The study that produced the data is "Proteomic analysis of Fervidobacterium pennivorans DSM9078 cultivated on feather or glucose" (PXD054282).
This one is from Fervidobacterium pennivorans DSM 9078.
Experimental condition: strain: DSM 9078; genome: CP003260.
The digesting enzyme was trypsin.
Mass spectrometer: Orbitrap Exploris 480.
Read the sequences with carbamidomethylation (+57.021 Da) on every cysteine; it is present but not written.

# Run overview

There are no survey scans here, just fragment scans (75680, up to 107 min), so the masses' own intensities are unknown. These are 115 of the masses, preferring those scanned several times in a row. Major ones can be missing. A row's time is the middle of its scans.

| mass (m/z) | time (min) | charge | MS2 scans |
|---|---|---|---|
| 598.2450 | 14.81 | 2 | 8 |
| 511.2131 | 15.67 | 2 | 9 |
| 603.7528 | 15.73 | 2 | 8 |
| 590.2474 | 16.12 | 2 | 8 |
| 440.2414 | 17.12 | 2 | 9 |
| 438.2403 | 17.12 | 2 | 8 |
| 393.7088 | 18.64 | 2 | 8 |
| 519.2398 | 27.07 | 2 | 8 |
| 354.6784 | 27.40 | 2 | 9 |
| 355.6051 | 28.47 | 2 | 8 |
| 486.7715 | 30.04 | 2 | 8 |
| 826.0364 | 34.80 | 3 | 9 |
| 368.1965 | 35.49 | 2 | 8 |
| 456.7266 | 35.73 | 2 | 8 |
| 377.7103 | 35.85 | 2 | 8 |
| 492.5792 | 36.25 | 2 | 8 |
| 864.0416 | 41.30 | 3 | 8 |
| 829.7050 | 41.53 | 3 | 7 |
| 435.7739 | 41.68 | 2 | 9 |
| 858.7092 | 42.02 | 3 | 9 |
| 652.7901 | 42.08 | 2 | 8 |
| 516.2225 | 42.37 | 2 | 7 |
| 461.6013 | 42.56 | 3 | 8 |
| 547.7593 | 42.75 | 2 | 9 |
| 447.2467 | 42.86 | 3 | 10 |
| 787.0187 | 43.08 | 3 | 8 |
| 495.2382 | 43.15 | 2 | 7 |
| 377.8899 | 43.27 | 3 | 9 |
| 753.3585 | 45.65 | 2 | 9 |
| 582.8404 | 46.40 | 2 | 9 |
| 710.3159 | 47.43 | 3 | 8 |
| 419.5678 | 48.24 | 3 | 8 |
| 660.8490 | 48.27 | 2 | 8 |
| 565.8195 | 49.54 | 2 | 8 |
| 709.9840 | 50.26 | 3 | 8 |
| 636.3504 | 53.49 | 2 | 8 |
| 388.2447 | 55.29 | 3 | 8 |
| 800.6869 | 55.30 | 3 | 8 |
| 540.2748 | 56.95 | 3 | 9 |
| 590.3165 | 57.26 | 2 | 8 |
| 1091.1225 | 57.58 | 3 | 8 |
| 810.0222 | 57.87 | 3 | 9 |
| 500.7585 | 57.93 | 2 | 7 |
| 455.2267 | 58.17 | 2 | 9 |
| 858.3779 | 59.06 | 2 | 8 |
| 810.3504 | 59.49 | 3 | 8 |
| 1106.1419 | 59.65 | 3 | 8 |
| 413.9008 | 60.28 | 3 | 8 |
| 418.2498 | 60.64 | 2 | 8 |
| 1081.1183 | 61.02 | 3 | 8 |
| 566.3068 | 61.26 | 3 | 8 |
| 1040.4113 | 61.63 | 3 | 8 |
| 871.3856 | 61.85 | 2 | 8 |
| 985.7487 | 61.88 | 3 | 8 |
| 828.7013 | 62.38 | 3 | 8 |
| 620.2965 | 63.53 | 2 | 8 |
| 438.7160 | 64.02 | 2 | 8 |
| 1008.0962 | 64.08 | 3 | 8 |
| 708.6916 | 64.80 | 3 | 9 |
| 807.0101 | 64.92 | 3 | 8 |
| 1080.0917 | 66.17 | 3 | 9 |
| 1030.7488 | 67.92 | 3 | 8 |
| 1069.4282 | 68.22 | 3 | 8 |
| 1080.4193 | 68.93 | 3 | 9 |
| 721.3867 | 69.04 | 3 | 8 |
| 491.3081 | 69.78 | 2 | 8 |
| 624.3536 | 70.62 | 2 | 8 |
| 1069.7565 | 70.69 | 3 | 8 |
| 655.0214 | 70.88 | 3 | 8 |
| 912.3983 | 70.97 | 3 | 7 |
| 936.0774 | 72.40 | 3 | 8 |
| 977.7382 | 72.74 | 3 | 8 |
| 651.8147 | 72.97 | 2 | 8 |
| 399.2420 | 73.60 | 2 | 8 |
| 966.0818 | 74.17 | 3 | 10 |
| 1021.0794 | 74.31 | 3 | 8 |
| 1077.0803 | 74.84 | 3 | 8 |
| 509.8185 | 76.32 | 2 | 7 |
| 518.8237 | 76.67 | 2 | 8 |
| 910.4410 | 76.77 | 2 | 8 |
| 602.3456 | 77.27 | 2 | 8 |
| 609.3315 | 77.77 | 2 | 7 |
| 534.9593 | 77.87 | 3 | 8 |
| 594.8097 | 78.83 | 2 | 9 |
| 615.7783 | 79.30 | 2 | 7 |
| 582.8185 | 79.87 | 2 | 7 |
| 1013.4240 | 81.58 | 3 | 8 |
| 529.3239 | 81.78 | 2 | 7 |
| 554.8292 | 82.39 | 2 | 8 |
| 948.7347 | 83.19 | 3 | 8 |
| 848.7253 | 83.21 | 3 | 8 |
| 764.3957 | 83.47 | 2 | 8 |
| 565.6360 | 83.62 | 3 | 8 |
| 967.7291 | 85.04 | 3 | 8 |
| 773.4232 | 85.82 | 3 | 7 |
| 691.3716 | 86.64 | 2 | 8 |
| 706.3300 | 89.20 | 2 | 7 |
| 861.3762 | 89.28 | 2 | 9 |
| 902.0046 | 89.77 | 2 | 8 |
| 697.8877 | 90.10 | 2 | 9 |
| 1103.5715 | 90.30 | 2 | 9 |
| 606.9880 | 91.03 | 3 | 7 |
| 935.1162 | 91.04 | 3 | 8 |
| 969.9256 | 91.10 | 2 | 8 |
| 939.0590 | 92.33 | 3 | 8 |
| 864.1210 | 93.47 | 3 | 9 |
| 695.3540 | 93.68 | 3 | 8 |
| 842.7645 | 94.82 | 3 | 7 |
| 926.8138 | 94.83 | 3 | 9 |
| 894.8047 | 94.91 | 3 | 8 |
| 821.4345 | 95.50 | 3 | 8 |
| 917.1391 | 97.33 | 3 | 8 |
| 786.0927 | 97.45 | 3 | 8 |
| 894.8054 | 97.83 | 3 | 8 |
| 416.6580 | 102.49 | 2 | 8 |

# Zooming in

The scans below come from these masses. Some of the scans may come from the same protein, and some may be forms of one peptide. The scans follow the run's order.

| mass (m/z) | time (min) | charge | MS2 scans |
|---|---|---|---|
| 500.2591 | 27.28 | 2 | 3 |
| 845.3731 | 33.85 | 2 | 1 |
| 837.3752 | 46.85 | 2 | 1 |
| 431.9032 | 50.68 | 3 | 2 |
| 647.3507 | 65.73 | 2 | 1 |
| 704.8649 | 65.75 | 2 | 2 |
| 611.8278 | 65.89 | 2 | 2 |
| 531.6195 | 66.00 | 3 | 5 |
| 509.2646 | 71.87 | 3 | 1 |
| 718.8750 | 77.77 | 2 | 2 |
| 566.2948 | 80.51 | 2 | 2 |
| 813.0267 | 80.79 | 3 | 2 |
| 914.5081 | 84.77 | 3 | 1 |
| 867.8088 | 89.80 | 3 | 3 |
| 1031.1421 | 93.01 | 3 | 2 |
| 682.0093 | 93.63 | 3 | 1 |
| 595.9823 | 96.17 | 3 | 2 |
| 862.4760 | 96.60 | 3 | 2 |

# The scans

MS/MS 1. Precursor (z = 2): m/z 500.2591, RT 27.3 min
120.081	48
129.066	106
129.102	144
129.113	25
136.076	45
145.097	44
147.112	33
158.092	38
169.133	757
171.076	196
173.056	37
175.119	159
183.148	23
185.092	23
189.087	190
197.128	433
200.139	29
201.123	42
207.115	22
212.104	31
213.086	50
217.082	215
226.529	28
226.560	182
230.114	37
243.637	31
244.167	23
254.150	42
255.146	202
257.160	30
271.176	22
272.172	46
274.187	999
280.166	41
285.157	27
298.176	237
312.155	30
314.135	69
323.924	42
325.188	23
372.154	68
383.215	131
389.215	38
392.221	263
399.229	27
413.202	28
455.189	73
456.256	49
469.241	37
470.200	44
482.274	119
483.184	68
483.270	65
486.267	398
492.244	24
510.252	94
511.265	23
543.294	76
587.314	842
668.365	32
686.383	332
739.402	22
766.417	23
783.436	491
Interpretation: TDPVTPDVR (prob. 99%)
Protein: Amidohydrolase, imidazolonepropionase (Ferpe_0662, H9UB97)
Peak annotations: y1+ +R (175.12), y2+ +V (274.19), y3+ +D (389.22), y4+ +P (486.27), y4++ (243.64), y5+ +T (587.31), y6+ +V (686.38), y7+ +P (783.44), y7++ (392.22), b2+ +TD (217.08), b3+ +P (314.14), b4+ +V (413.20), y1-NH3+ (158.09), y2-NH3+ (257.16), y4-NH3+ (469.24), y5-H2O++ (285.16), y7-NH3+ (766.42), y7-H2O++ (383.22), a2+ (189.09), int PV-CO (169.13), int DP-CO (185.09), int PV (197.13), int VT (201.12), int DP (213.09), int PVT-H2O (280.17), int PVT (298.18), int DPV (312.16), int PVTPD (510.25), R immonium (129.11)

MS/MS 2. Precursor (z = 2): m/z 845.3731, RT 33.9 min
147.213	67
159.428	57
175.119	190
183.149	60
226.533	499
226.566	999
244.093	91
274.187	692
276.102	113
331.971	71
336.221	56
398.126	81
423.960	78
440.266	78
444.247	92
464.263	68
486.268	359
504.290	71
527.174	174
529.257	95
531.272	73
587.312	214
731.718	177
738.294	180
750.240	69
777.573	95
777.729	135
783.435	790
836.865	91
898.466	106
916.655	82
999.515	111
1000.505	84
Compared with scan 1, this peptide measures about 690.23 Da heavier. The peaks in common include scan 1's y1+, y2+, y4+, y5+ and y7+.
Interpretation: QDGNEM[Oxidation]TDPVTPDVR (prob. 99%)
Protein: Amidohydrolase, imidazolonepropionase (Ferpe_0662, H9UB97)
Peak annotations: y1+ +R (175.12), y2+ +V (274.19), y4+ +PD (486.27), y5+ +T (587.31), y7+ +PV (783.44), y8+ +D (898.47), y9+ +T (999.52), b2+ +QD (244.09), b4-NH3+ (398.13), b5-NH3+ (527.17), p-NH3++ (836.87)

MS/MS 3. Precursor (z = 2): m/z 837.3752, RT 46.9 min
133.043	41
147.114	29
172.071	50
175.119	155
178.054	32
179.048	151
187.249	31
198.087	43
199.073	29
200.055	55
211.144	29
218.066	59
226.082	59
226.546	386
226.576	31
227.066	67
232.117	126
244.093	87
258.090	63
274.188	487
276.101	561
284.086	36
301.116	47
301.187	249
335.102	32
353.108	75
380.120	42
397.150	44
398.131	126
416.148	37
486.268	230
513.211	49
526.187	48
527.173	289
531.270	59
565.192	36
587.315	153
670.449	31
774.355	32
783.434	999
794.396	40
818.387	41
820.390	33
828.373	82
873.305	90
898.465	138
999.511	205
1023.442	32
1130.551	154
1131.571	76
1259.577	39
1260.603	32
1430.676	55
Against scan 2, this peptide measures about 16.00 Da lighter. The peaks in common include scan 2's b2+, y1+, y2+, y4+, y5+, y7+, y8+ and y9+.
Interpretation: QDGNEMTDPVTPDVR (prob. 99%)
Protein: Amidohydrolase, imidazolonepropionase (Ferpe_0662, H9UB97)
Peak annotations: y1+ +R (175.12), y2+ +V (274.19), y4+ +PD (486.27), y5+ +T (587.32), y7+ +PV (783.43), y8+ +D (898.47), y9+ +T (999.51), y10+ +M (1130.55), b2+ +QD (244.09), b3+ +G (301.12), b2-H2O+ (226.08), b2-NH3+ (227.07), b3-NH3+ (284.09), b4-H2O+ (397.15), b4-NH3+ (398.13), b5-H2O+ (526.19), b5-NH3+ (527.17), b8-H2O+ (873.31), p-H2O++ (828.37), int GN (172.07)

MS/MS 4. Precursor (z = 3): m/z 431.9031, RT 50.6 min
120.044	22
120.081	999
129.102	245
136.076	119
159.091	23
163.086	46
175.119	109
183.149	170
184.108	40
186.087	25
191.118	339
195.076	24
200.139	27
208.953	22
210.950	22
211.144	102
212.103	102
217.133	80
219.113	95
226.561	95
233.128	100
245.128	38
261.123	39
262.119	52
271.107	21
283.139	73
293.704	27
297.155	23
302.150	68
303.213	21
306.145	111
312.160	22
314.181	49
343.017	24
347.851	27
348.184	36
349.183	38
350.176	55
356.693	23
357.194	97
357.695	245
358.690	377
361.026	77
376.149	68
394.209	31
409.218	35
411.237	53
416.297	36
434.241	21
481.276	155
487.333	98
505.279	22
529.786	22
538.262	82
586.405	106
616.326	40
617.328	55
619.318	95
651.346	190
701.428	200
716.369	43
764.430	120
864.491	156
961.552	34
Interpretation: AFNPYDVAIKR (prob. 99%)
Protein: Amidohydrolase, imidazolonepropionase (Ferpe_0662, H9UB97)
Peak annotations: y1+ +R (175.12), y2+ +K (303.21), y3+ +I (416.30), y4+ +A (487.33), y5+ +V (586.41), y5++ (293.70), y6+ +D (701.43), y7+ +Y (864.49), y8+ +P (961.55), y8++ (481.28), b2+ +AF (219.11), y3-NH3++ (200.14), y9-NH3++ (529.79), a2+ (191.12), int NP-CO (184.11), int NP (212.10), int PY-CO (233.13), int PY (261.12), int FN (262.12), int PYD (376.15), F immonium (120.08), Y immonium (136.08)

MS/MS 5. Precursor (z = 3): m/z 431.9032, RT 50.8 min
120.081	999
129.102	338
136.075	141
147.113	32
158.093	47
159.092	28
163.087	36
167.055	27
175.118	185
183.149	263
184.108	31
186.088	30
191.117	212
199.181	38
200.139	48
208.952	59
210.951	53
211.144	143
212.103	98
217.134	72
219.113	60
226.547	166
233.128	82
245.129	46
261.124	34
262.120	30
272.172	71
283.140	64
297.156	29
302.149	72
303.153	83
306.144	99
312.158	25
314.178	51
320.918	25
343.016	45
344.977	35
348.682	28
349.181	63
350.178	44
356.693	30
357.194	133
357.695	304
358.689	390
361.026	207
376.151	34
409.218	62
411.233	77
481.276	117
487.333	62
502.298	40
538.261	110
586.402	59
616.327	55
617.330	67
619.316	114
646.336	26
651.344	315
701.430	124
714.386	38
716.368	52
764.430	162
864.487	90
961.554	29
Same precursor as scan 4 and at about the same time. Recurring here: that scan's b2+, y1+, y4+, y5+, y6+, y7+, y8+ and y8++.
Interpretation: AFNPYDVAIKR (prob. 99%)
Protein: Amidohydrolase, imidazolonepropionase (Ferpe_0662, H9UB97)
Peak annotations: y1+ +R (175.12), y4+ +AIK (487.33), y5+ +V (586.40), y6+ +D (701.43), y7+ +Y (864.49), y8+ +P (961.55), y8++ (481.28), b2+ +AF (219.11), y1-NH3+ (158.09), y3-NH3++ (200.14), a2+ (191.12), int PYD (376.15), F immonium (120.08), Y immonium (136.08)

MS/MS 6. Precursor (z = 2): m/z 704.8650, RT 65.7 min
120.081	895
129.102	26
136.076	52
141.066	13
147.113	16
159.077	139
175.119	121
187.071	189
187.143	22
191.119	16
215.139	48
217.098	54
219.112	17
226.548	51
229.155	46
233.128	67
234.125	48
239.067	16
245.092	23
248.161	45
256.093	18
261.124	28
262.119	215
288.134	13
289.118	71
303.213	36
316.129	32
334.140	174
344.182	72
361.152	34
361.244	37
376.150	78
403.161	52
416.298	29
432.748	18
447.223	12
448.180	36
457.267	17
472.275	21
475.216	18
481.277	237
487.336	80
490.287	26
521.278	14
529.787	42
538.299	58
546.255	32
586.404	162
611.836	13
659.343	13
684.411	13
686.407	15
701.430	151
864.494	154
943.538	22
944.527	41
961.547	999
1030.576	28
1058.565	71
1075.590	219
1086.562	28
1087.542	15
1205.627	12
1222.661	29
Against scan 5, this peptide measures about 115.03 Da heavier. Recurring here: that scan's y1+, y4+, y5+, y6+, y7+, y8+ and y8++. Shifted by that mass: scan 5's b2+ to 334.14 (b3+ here).
Interpretation: DAFNPYDVAIKR (prob. 99%)
Protein: Amidohydrolase, imidazolonepropionase (Ferpe_0662, H9UB97)
Peak annotations: y1+ +R (175.12), y2+ +K (303.21), y3+ +I (416.30), y4+ +A (487.34), y5+ +V (586.40), y6+ +D (701.43), y7+ +Y (864.49), y7++ (432.75), y8+ +P (961.55), y8++ (481.28), y9+ +N (1075.59), y9++ (538.30), y10+ +F (1222.66), y10++ (611.84), b2+ +DA (187.07), b3+ +F (334.14), b4+ +N (448.18), y6-NH3+ (684.41), y8-H2O+ (943.54), y8-NH3+ (944.53), y8-H2O++ (472.28), y9-NH3+ (1058.57), y9-NH3++ (529.79), y10-NH3+ (1205.63), b3-H2O+ (316.13), a2+ (159.08), int AF-CO (191.12), int AF (219.11), int PY-CO (233.13), int FN-CO (234.13), int PY (261.12), int FN (262.12), int PYD (376.15), int PYDV (475.22), int PYDVA (546.26), int PYDVAI (659.34), F immonium (120.08), Y immonium (136.08)

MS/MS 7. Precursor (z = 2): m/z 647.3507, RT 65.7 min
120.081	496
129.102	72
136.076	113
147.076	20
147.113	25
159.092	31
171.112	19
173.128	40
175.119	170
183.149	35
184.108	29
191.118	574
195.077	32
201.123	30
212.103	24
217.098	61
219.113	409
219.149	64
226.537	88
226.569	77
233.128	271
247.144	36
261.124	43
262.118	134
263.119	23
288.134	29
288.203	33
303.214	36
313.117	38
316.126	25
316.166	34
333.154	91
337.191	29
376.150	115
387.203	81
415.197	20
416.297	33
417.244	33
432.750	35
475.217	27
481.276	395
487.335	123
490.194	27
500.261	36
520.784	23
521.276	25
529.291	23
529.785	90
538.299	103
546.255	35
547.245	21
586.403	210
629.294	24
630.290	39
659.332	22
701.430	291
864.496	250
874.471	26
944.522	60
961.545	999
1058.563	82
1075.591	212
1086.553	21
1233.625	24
Same neutral mass as scan 4, in a different charge state, but 15 min later. Shared peaks include that scan's y2+, y3+, y4+, y5+, y6+, y7+, y8+ and y8++.
Interpretation: AFNPYDVAIKR (prob. 99%)
Protein: Amidohydrolase, imidazolonepropionase (Ferpe_0662, H9UB97)
Peak annotations: y1+ +R (175.12), y2+ +K (303.21), y3+ +I (416.30), y4+ +A (487.34), y5+ +V (586.40), y6+ +D (701.43), y7+ +Y (864.50), y7++ (432.75), y8+ +P (961.55), y8++ (481.28), y9+ +N (1075.59), y9++ (538.30), b2+ +AF (219.11), b3+ +N (333.15), y8-NH3+ (944.52), y9-NH3+ (1058.56), y9-H2O++ (529.29), y9-NH3++ (529.79), b3-NH3+ (316.13), a2+ (191.12), int VA (171.11), int NP-CO (184.11), int NP (212.10), int PY-CO (233.13), int PY (261.12), int FN (262.12), int PYD (376.15), int PYDV (475.22), int NPYD (490.19), int PYDVA (546.26), F immonium (120.08), Y immonium (136.08)

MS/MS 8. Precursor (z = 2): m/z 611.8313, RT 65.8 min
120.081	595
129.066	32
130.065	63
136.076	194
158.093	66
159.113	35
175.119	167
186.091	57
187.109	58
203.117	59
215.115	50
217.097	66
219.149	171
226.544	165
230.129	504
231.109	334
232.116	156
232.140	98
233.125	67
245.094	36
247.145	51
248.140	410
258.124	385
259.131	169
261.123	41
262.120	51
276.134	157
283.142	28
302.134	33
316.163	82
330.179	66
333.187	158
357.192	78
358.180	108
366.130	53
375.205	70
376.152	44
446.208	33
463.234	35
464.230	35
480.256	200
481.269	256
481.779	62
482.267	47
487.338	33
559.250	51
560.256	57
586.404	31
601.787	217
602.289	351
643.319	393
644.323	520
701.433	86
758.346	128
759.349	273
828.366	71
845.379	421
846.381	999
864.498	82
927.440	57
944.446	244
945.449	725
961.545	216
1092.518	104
Relative to scan 7, this peptide measures about 71.04 Da lighter. Recurring here: scan 7's y1+, y4+, y5+, y6+, y7+, y8+ and y8++. Shifted by that mass: scan 7's b3+ to 262.12 (b2+ here).
Interpretation: FNPYDVAIKR (prob. 85%) or something unlisted (prob. 15%)
Protein: Amidohydrolase, imidazolonepropionase (Ferpe_0662, H9UB97)
Peak annotations: y1+ +R (175.12), y4+ +AIK (487.34), y5+ +V (586.40), y6+ +D (701.43), y7+ +Y (864.50), y8+ +P (961.55), y8++ (481.27), b2+ +FN (262.12), y1-NH3+ (158.09), b2-NH3+ (245.09), F immonium (120.08), Y immonium (136.08)

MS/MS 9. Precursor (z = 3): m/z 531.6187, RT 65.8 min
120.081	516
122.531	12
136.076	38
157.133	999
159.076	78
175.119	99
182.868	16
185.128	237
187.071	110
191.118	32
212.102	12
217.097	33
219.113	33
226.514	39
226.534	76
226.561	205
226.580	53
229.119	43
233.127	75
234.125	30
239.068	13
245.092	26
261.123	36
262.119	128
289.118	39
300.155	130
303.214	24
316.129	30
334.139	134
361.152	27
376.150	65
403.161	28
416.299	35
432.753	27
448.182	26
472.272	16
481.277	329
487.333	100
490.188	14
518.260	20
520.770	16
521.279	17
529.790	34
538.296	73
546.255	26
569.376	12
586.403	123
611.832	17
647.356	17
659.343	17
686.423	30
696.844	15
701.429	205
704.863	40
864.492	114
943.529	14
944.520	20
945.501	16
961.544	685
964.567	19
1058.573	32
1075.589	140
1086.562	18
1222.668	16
Relative to scan 6, the neutral mass is about 184.12 Da heavier. Shared peaks include that scan's y7+, y7++, y8+, y8++, y9+, y9++, y10+ and y10++. Shifted by that mass: scan 6's b3+ to 518.26 (b5+ here).
Interpretation: AIDAFNPYDVAIKR (prob. 99%)
Protein: Amidohydrolase, imidazolonepropionase (Ferpe_0662, H9UB97)
Peak annotations: y1+ +R (175.12), y2+ +K (303.21), y3+ +I (416.30), y4+ +A (487.33), y5+ +V (586.40), y6+ +D (701.43), y7+ +Y (864.49), y7++ (432.75), y8+ +P (961.54), y8++ (481.28), y9+ +N (1075.59), y9++ (538.30), y10+ +F (1222.67), y10++ (611.83), y11++ +A (647.36), y12++ +D (704.86), b2+ +AI (185.13), b3+ +D (300.16), b5+ +AF (518.26), y5-NH3+ (569.38), y8-H2O+ (943.53), y8-NH3+ (944.52), y8-H2O++ (472.27), y9-NH3+ (1058.57), y9-NH3++ (529.79), a2+ (157.13), int DA-CO (159.08), int DA (187.07), int AF-CO (191.12), int NP (212.10), int AF (219.11), int ID (229.12), int PY-CO (233.13), int FN-CO (234.13), int PY (261.12), int FN (262.12), int DAF (334.14), int PYD (376.15), int DAFN (448.18), int PYDVA (546.26), int PYDVAI (659.34), F immonium (120.08), Y immonium (136.08)

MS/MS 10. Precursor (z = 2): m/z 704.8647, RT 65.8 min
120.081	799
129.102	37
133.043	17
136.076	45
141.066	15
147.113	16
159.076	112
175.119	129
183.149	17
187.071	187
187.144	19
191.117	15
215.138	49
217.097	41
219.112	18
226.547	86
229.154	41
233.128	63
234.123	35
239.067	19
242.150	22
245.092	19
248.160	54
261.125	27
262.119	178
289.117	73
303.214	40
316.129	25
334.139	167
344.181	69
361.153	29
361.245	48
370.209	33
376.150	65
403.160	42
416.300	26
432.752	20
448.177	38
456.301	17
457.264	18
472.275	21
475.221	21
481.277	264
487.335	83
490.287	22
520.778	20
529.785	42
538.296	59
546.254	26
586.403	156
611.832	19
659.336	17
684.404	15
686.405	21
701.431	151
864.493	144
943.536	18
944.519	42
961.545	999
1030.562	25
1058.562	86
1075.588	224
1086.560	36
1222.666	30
Same precursor as scan 6 and at about the same time. Shared peaks include scan 6's y7+, y7++, y8+, y8++, y9+, y9++, y10+ and y10++.
Interpretation: DAFNPYDVAIKR (prob. 99%)
Protein: Amidohydrolase, imidazolonepropionase (Ferpe_0662, H9UB97)
Peak annotations: y1+ +R (175.12), y2+ +K (303.21), y3+ +I (416.30), y4+ +A (487.34), y5+ +V (586.40), y6+ +D (701.43), y7+ +Y (864.49), y7++ (432.75), y8+ +P (961.55), y8++ (481.28), y9+ +N (1075.59), y9++ (538.30), y10+ +F (1222.67), y10++ (611.83), b2+ +DA (187.07), b3+ +F (334.14), b4+ +N (448.18), y6-NH3+ (684.40), y8-H2O+ (943.54), y8-NH3+ (944.52), y8-H2O++ (472.28), y9-NH3+ (1058.56), y9-NH3++ (529.79), b3-H2O+ (316.13), a2+ (159.08), int AF-CO (191.12), int AF (219.11), int PY-CO (233.13), int FN-CO (234.12), int PY (261.13), int FN (262.12), int PYD (376.15), int PYDV (475.22), int PYDVA (546.25), int PYDVAI (659.34), F immonium (120.08), Y immonium (136.08)

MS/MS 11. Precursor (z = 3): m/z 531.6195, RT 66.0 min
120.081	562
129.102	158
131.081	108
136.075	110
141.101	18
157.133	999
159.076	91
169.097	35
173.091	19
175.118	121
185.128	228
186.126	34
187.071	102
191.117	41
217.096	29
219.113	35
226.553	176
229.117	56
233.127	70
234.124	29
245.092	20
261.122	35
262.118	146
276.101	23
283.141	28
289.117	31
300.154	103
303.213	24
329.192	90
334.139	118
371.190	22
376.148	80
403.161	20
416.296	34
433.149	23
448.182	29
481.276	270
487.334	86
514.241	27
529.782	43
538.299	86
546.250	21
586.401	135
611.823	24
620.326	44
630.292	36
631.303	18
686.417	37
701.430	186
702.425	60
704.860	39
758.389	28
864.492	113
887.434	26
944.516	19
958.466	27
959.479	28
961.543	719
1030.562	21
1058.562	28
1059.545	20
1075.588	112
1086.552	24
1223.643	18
Same precursor as scan 9 and at about the same time. Recurring here: that scan's y5+, y6+, y7+, y8+, y8++, y9+, y9++ and y12++.
Interpretation: AIDAFNPYDVAIKR (prob. 99%)
Protein: Amidohydrolase, imidazolonepropionase (Ferpe_0662, H9UB97)
Peak annotations: y1+ +R (175.12), y2+ +K (303.21), y3+ +I (416.30), y4+ +A (487.33), y5+ +V (586.40), y6+ +D (701.43), y7+ +Y (864.49), y8+ +P (961.54), y8++ (481.28), y9+ +N (1075.59), y9++ (538.30), y12++ +DAF (704.86), b2+ +AI (185.13), b3+ +D (300.15), b4+ +A (371.19), y8-NH3+ (944.52), y9-NH3+ (1058.56), y9-NH3++ (529.78), a2+ (157.13), int DA-CO (159.08), int DA (187.07), int AF-CO (191.12), int AF (219.11), int ID (229.12), int PY-CO (233.13), int FN-CO (234.12), int PY (261.12), int FN (262.12), int DAF (334.14), int PYD (376.15), int DAFN (448.18), F immonium (120.08), Y immonium (136.08)

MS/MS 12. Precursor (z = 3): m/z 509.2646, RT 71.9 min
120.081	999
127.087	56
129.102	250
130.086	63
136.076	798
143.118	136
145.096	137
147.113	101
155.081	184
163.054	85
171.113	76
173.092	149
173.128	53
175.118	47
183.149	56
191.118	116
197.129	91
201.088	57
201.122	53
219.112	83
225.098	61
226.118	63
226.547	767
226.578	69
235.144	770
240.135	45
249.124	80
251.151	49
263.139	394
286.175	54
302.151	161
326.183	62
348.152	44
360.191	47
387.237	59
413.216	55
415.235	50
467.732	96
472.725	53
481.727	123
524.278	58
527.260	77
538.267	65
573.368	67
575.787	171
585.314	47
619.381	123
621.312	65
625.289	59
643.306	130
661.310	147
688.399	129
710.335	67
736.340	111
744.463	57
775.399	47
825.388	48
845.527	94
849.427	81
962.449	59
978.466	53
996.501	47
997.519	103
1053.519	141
Interpretation: YVLPGFIDAHSHIG (prob. 99%)
Protein: Amidohydrolase, imidazolonepropionase (Ferpe_0662, H9UB97)
Peak annotations: y3+ +HIG (326.18), y4+ +S (413.22), y6+ +AH (621.31), y7+ +D (736.34), y8+ +I (849.43), y9+ +F (996.50), y10+ +G (1053.52), y10++ (527.26), y11++ +P (575.79), b2+ +YV (263.14), y2-H2O+ (171.11), y6-H2O++ (302.15), a2+ (235.14), int PG-CO (127.09), int PG (155.08), int HS (225.10), int HI (251.15), int LPGF (415.24), F immonium (120.08), Y immonium (136.08)

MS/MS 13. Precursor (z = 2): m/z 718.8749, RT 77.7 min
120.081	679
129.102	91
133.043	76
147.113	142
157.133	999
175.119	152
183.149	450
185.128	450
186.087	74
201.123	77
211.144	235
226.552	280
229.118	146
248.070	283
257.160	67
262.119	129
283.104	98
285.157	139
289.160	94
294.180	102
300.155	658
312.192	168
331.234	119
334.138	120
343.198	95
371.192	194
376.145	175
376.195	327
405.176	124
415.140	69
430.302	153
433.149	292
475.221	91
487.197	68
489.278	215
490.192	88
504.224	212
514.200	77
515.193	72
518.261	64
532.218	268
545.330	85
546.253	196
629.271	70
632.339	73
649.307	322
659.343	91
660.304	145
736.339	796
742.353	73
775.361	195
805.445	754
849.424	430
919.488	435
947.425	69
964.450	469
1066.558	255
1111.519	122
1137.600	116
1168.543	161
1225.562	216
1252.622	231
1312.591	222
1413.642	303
Against scan 9, this peptide measures about 156.10 Da lighter. Shared peaks include that scan's b2+, b3+ and b5+. Shifted by that mass: that scan's y2+ to 147.11 (y1+ here), y4+ to 331.23 (y3+ here), y5+ to 430.30 (y4+ here), y6+ to 545.33 (y5+ here), y8+ to 805.45 (y7+ here).
Interpretation: AIDAFNPYDVAIK (prob. 99%)
Protein: Amidohydrolase, imidazolonepropionase (Ferpe_0662, H9UB97)
Peak annotations: y1+ +K (147.11), y3+ +AI (331.23), y4+ +V (430.30), y5+ +D (545.33), y7+ +PY (805.45), y8+ +N (919.49), y9+ +F (1066.56), y10+ +A (1137.60), y11+ +D (1252.62), b2+ +AI (185.13), b3+ +D (300.16), b4+ +A (371.19), b5+ +F (518.26), y1-H2O+ (129.10), a2+ (157.13), a4+ (343.20), int DAF (334.14), int PYDV (475.22), int NPYD (490.19), int PYDVA (546.25), int PYDVAI (659.34), F immonium (120.08)

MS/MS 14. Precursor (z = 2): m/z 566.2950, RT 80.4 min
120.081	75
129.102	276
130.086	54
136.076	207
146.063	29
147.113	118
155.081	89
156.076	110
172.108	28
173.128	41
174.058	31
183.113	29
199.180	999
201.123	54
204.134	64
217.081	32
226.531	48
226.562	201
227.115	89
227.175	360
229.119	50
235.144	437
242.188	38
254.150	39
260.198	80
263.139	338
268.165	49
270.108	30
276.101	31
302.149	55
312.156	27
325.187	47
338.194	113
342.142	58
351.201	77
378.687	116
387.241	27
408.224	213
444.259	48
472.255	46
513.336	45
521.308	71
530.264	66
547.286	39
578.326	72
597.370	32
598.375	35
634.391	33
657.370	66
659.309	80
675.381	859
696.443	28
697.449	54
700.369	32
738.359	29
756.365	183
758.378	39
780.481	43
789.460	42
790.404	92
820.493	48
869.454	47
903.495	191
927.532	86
Relative to scan 12, this peptide measures about 394.20 Da lighter. Recurring here: that scan's b2+. Shifted by that mass, divided by the ion's charge: scan 12's y6+ to 227.12 (y2+ here), y7+ to 342.14 (y3+ here), y10+ to 659.31 (y6+ here), y11++ to 378.69 (y7++ here).
Interpretation: YVLPGFIDAH (prob. 99%)
Protein: Amidohydrolase, imidazolonepropionase (Ferpe_0662, H9UB97)
Peak annotations: y1+ +H (156.08), y2+ +A (227.12), y3+ +D (342.14), y6+ +GFI (659.31), y7+ +P (756.37), y7++ (378.69), y8+ +L (869.45), b2+ +YV (263.14), y7-H2O+ (738.36), a2+ (235.14), int LPG (268.17), int PGF (302.15), int PGFID (530.26), F immonium (120.08), Y immonium (136.08)

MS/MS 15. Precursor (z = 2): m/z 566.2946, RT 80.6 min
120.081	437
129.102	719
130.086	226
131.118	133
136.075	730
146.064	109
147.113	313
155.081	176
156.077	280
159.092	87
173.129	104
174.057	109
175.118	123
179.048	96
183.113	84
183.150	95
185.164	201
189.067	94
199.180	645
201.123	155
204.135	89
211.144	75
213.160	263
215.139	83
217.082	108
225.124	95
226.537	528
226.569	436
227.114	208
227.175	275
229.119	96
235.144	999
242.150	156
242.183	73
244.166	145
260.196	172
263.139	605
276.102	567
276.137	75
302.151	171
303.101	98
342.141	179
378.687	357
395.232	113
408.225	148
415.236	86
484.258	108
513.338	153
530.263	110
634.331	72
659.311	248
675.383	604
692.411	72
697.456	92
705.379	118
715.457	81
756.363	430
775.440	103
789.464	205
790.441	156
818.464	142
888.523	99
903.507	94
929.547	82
Same precursor as scan 14 and at about the same time. Shared peaks include that scan's b2+, y1+, y2+, y3+, y6+, y7+ and y7++.
Interpretation: YVLPGFIDAH (prob. 99%)
Protein: Amidohydrolase, imidazolonepropionase (Ferpe_0662, H9UB97)
Peak annotations: y1+ +H (156.08), y2+ +A (227.11), y3+ +D (342.14), y6+ +GFI (659.31), y7+ +P (756.36), y7++ (378.69), b2+ +YV (263.14), a2+ (235.14), int PGF (302.15), int LPGF (415.24), int PGFID (530.26), F immonium (120.08), Y immonium (136.08)

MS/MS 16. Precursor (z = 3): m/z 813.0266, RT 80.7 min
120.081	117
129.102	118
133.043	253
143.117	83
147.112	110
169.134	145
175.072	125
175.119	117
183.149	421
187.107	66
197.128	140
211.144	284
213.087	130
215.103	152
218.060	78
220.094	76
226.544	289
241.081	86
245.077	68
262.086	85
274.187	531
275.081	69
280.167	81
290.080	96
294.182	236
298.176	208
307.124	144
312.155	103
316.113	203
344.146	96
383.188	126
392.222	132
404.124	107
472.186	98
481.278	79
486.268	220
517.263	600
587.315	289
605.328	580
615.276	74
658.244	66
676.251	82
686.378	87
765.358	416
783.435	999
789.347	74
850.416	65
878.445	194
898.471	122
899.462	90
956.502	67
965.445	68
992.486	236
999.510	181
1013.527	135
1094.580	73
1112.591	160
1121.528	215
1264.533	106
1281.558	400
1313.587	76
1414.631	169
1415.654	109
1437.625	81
Compared with scan 3, this peptide measures about 763.32 Da heavier. Shared peaks include that scan's y1+, y2+, y4+, y5+, y7+, y8+ and y9+.
Interpretation: EEGIGFMQDGNEMTDPVTPDVR (prob. 90%)
Protein: Amidohydrolase, imidazolonepropionase (Ferpe_0662, H9UB97)
Peak annotations: y1+ +R (175.12), y2+ +V (274.19), y4+ +PD (486.27), y5+ +T (587.32), y6+ +V (686.38), y7+ +P (783.44), y7++ (392.22), y8+ +D (898.47), y9+ +T (999.51), b3+ +EEG (316.11), b2-H2O+ (241.08), b6-H2O+ (615.28), int PVT-H2O (280.17), int PVT (298.18), int DPV (312.16), F immonium (120.08)

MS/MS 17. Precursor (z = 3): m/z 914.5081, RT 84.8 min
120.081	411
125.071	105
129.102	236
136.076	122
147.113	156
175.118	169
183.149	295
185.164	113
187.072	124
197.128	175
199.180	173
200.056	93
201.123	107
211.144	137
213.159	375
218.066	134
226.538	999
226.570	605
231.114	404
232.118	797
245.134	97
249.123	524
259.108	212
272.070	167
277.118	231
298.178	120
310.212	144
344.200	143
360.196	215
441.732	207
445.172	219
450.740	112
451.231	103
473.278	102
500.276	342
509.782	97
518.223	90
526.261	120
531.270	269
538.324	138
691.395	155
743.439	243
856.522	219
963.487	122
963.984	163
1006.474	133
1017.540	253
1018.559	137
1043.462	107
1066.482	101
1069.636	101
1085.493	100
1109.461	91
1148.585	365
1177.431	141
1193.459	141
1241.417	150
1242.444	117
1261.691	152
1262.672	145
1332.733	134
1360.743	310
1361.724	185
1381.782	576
Interpretation: RALNGGFTTVMIVPGSANVIGGQGAIIK (prob. 90%)
Protein: Amidohydrolase, imidazolonepropionase (Ferpe_0662, H9UB97)
Peak annotations: y1+ +K (147.11), y8+ (743.44), y9+ +I (856.52), y11+ +NV (1069.64), y15+ (1381.78), y15++ (691.40), b10+ (1017.54), b11+ +M (1148.59), b13+ +IV (1360.74), y1-H2O+ (129.10), b9-H2O++ (450.74), b9-NH3++ (451.23), b10-H2O++ (500.28), int IVP (310.21), int VMI (344.20), int PGSANV (526.26), F immonium (120.08)

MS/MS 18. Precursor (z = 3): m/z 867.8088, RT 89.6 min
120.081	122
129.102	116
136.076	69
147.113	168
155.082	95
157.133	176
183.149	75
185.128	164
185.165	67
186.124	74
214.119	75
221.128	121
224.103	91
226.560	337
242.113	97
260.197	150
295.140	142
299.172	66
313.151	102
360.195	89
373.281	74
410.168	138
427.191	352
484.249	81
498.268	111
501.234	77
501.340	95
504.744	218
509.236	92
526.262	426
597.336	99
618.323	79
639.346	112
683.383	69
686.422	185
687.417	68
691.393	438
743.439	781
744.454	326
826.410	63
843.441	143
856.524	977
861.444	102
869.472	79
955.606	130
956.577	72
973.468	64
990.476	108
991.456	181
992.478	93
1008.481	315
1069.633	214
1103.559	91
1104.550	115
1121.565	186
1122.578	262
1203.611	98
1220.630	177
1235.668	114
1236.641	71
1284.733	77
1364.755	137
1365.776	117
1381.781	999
Against scan 17, the neutral mass is about 140.10 Da lighter. Shared peaks include that scan's y1+, y8+, y9+, y11+, y15+ and y15++. Shifted by that mass: scan 17's b11+ to 1008.48 (b10+ here), b13+ to 1220.63 (b12+ here).
Interpretation: ALNGGFTTVM[Oxidation]IVPGSANVIGGQGAIIK (prob. 99%)
Protein: Amidohydrolase, imidazolonepropionase (Ferpe_0662, H9UB97)
Peak annotations: y1+ +K (147.11), y2+ +I (260.20), y3+ +I (373.28), y5+ +GA (501.34), y7+ +GQ (686.42), y8+ +G (743.44), y9+ +I (856.52), y11+ +NV (1069.63), y14+ +GSA (1284.73), y15+ +P (1381.78), y15++ (691.39), b2+ +AL (185.13), b3+ +N (299.17), b9+ (861.44), b10+ +M[Oxidation] (1008.48), b11+ +I (1121.57), b12+ +V (1220.63), y1-H2O+ (129.10), y15-NH3+ (1364.76), b9-H2O+ (843.44), b10-H2O+ (990.48), b10-NH3+ (991.46), b11-H2O+ (1103.56), b11-NH3+ (1104.55), b12-NH3+ (1203.61), a2+ (157.13), int PG (155.08), int NV-CO (186.12), int NV (214.12), int PGS-H2O (224.10), int PGS (242.11), int PGSA (313.15), int VM[Oxidation]I (360.20), int PGSAN (427.19), int PGSANV (526.26), F immonium (120.08)

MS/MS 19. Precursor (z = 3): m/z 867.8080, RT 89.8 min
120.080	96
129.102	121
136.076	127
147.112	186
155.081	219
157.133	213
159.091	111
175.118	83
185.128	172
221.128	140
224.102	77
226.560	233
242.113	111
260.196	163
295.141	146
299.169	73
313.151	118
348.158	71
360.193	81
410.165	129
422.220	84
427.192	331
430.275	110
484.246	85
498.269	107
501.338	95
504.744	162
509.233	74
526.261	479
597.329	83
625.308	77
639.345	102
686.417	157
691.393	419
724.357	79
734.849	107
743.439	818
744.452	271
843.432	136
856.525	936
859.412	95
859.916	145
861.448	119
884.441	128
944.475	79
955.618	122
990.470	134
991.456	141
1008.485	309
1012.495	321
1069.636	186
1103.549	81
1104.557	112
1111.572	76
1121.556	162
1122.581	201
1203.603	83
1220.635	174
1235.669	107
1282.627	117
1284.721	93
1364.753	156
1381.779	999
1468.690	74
The same precursor as scan 18 and at about the same time. The peaks in common include that scan's y5+, y7+, y8+, y9+, y11+, y14+, y15+ and y15++.
Interpretation: ALNGGFTTVM[Oxidation]IVPGSANVIGGQGAIIK (prob. 99%)
Protein: Amidohydrolase, imidazolonepropionase (Ferpe_0662, H9UB97)
Peak annotations: y1+ +K (147.11), y2+ +I (260.20), y5+ +GAI (501.34), y7+ +GQ (686.42), y8+ +G (743.44), y9+ +I (856.53), y11+ +NV (1069.64), y14+ +GSA (1284.72), y15+ +P (1381.78), y15++ (691.39), b2+ +AL (185.13), b3+ +N (299.17), b9+ (861.45), b10+ +M[Oxidation] (1008.49), b11+ +I (1121.56), b12+ +V (1220.64), y1-H2O+ (129.10), y15-NH3+ (1364.75), b9-H2O+ (843.43), b10-H2O+ (990.47), b10-NH3+ (991.46), b11-H2O+ (1103.55), b12-NH3+ (1203.60), a2+ (157.13), int PG (155.08), int PGS-H2O (224.10), int PGS (242.11), int PGSA (313.15), int TVM[Oxidation] (348.16), int VM[Oxidation]I (360.19), int PGSAN (427.19), int PGSANV (526.26), F immonium (120.08)

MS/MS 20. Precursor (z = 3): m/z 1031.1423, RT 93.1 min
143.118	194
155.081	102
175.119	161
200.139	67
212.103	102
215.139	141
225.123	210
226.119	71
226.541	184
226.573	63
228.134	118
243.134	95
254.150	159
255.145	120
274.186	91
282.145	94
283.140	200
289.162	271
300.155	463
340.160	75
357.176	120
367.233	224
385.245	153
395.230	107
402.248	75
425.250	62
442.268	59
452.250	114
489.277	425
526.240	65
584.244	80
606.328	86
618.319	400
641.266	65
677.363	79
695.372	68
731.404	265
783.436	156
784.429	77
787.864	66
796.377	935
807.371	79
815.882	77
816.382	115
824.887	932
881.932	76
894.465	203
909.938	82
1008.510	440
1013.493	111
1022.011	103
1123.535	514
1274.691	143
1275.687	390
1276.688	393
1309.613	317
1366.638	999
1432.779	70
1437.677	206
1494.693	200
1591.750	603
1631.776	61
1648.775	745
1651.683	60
Interpretation: SHIGLFEEGIGFMQDGNEMTDPVTPDVR (prob. 45%) or something unlisted (prob. 55%)
Protein: Amidohydrolase, imidazolonepropionase (Ferpe_0662, H9UB97), if the peptide is right
Peak annotations: y1+ +R (175.12), y2+ +V (274.19), y7+ (783.44)

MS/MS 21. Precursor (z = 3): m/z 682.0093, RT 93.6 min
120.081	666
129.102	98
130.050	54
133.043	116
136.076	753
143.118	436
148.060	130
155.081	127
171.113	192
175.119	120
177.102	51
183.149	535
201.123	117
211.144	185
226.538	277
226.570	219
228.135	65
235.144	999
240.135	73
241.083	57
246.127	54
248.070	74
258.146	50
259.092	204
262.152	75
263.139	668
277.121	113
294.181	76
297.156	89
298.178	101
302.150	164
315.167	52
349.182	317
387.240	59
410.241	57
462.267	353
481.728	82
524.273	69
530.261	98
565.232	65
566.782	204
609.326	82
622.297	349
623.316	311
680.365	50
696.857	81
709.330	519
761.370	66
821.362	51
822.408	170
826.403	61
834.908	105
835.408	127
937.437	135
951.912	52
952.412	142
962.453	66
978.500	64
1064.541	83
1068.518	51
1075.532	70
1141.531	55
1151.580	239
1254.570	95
Relative to scan 12, the neutral mass is about 518.23 Da heavier. Recurring here: that scan's b2+. Shifted by that mass, divided by the ion's charge: that scan's y7+ to 1254.57 (y11+ here), y11++ to 834.91 (y15++ here).
Interpretation: YVLPGFIDAHSHIGLFEE (prob. 75%) or something unlisted (prob. 25%)
Protein: Amidohydrolase, imidazolonepropionase (Ferpe_0662, H9UB97), if the peptide is right
Peak annotations: y1+ +E (148.06), y9+ (1068.52), y11+ +DA (1254.57), y15++ (834.91), b2+ +YV (263.14), y1-H2O+ (130.05), y2-H2O+ (259.09), y7-H2O+ (826.40), a2+ (235.14), int PGF (302.15), int PGFID (530.26), F immonium (120.08), Y immonium (136.08), y15++ isotope (835.41)

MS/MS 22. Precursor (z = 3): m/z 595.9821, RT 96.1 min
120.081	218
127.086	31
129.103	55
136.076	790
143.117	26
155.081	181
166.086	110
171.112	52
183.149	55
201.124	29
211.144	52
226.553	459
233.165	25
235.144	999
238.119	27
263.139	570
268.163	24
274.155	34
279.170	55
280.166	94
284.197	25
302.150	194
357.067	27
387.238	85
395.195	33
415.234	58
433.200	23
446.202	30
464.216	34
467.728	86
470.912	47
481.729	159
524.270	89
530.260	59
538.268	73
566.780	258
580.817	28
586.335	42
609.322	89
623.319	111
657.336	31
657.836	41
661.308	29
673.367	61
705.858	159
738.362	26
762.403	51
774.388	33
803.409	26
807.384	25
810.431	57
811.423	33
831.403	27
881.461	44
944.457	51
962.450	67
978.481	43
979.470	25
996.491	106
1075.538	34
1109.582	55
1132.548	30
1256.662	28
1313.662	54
Against scan 12, this peptide measures about 260.15 Da heavier. The peaks in common include scan 12's b2+. Moved by the same mass: that scan's y3+ to 586.34 (y5+ here), y4+ to 673.37 (y6+ here), y6+ to 881.46 (y8+ here), y7+ to 996.49 (y9+ here), y8+ to 1109.58 (y10+ here).
Interpretation: YVLPGFIDAHSHIGLF (prob. 99%)
Protein: Amidohydrolase, imidazolonepropionase (Ferpe_0662, H9UB97)
Peak annotations: y1+ +F (166.09), y2+ +L (279.17), y5+ +HIG (586.34), y6+ +S (673.37), y7+ +H (810.43), y8+ +A (881.46), y9+ +D (996.49), y10+ +I (1109.58), y12+ +GF (1313.66), y12++ (657.34), y13++ +P (705.86), y13+++ (470.91), y14++ +L (762.40), b2+ +YV (263.14), y9-H2O+ (978.48), a2+ (235.14), int PG-CO (127.09), int IG-CO (143.12), int PG (155.08), int IG (171.11), int LP-CO (183.15), int LP (211.14), int LPG (268.16), int IGL (284.20), int PGF (302.15), int LPGF (415.23), int PGFID (530.26), F immonium (120.08), Y immonium (136.08), y12++ isotope (657.84)

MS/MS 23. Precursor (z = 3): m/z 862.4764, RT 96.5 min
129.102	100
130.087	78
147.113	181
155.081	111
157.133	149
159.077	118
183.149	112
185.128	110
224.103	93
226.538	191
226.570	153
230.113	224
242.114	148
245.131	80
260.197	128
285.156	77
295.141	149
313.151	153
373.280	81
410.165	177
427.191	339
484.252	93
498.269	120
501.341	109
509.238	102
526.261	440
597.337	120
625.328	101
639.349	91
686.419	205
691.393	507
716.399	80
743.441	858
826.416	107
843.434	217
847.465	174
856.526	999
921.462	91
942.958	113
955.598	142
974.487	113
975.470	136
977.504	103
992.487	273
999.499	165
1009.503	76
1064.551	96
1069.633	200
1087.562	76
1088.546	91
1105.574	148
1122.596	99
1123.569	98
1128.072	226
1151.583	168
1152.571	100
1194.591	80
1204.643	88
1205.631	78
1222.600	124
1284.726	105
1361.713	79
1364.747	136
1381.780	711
Relative to scan 19, the neutral mass is about 15.99 Da lighter. Shared peaks include scan 19's y5+, y7+, y8+, y9+, y11+, y14+, y15+ and y15++. Moved by the same mass: that scan's b10+ to 992.49, b11+ to 1105.57, b12+ to 1204.64.
Interpretation: ALNGGFTTVMIVPGSANVIGGQGAIIK (prob. 99%)
Protein: Amidohydrolase, imidazolonepropionase (Ferpe_0662, H9UB97)
Peak annotations: y1+ +K (147.11), y2+ +I (260.20), y3+ +I (373.28), y5+ +GA (501.34), y7+ +GQ (686.42), y8+ +G (743.44), y9+ +I (856.53), y10+ +V (955.60), y11+ +N (1069.63), y14+ +GSA (1284.73), y15+ +P (1381.78), y15++ (691.39), b2+ +AL (185.13), b10+ (992.49), b11+ +I (1105.57), b12+ +V (1204.64), y1-H2O+ (129.10), y1-NH3+ (130.09), y15-NH3+ (1364.75), b9-H2O+ (843.43), b11-H2O+ (1087.56), b11-NH3+ (1088.55), a2+ (157.13), int PG (155.08), int SA (159.08), int PGS-H2O (224.10), int PGS (242.11), int MI (245.13), int LNG (285.16), int PGSA (313.15), int PGSAN (427.19), int PGSANV (526.26)

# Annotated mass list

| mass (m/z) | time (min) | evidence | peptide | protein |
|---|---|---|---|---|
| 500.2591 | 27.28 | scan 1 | TDPVTPDVR | Amidohydrolase, imidazolonepropionase (H9UB97) |
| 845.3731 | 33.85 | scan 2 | QDGNEM[Oxidation]TDPVTPDVR | Amidohydrolase, imidazolonepropionase (H9UB97) |
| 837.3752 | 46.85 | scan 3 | QDGNEMTDPVTPDVR | Amidohydrolase, imidazolonepropionase (H9UB97) |
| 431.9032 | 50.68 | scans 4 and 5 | AFNPYDVAIKR | Amidohydrolase, imidazolonepropionase (H9UB97) |
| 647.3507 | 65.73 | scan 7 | AFNPYDVAIKR | Amidohydrolase, imidazolonepropionase (H9UB97) |
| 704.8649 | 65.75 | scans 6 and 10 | DAFNPYDVAIKR | Amidohydrolase, imidazolonepropionase (H9UB97) |
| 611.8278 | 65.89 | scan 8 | FNPYDVAIKR | Amidohydrolase, imidazolonepropionase (H9UB97) |
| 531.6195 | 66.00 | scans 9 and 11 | AIDAFNPYDVAIKR | Amidohydrolase, imidazolonepropionase (H9UB97) |
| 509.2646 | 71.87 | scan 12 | YVLPGFIDAHSHIG | Amidohydrolase, imidazolonepropionase (H9UB97) |
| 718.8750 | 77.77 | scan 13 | AIDAFNPYDVAIK | Amidohydrolase, imidazolonepropionase (H9UB97) |
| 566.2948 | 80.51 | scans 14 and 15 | YVLPGFIDAH | Amidohydrolase, imidazolonepropionase (H9UB97) |
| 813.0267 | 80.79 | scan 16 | EEGIGFMQDGNEMTDPVTPDVR | Amidohydrolase, imidazolonepropionase (H9UB97) |
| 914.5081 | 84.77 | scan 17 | RALNGGFTTVMIVPGSANVIGGQGAIIK | Amidohydrolase, imidazolonepropionase (H9UB97) |
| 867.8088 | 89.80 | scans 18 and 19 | ALNGGFTTVM[Oxidation]IVPGSANVIGGQGAIIK | Amidohydrolase, imidazolonepropionase (H9UB97) |
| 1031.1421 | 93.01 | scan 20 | SHIGLFEEGIGFMQDGNEMTDPVTPDVR (only a guess) | Amidohydrolase, imidazolonepropionase (H9UB97), if the peptide is right |
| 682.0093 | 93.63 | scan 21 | YVLPGFIDAHSHIGLFEE (uncertain) | Amidohydrolase, imidazolonepropionase (H9UB97), if the peptide is right |
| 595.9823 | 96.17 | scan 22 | YVLPGFIDAHSHIGLF | Amidohydrolase, imidazolonepropionase (H9UB97) |
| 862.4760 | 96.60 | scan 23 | ALNGGFTTVMIVPGSANVIGGQGAIIK | Amidohydrolase, imidazolonepropionase (H9UB97) |

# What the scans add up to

- Scans 1, 2, 3, 4, 5, 6, 7, 8, 9, 10, 11, 12, 13, 14, 15, 16, 17, 18, 19, 22 and 23: 13 peptides of Amidohydrolase, imidazolonepropionase (Ferpe_0662, H9UB97). These scans cover residues 52-130 of its 386 residues. Scans 20 and 21 may belong here too.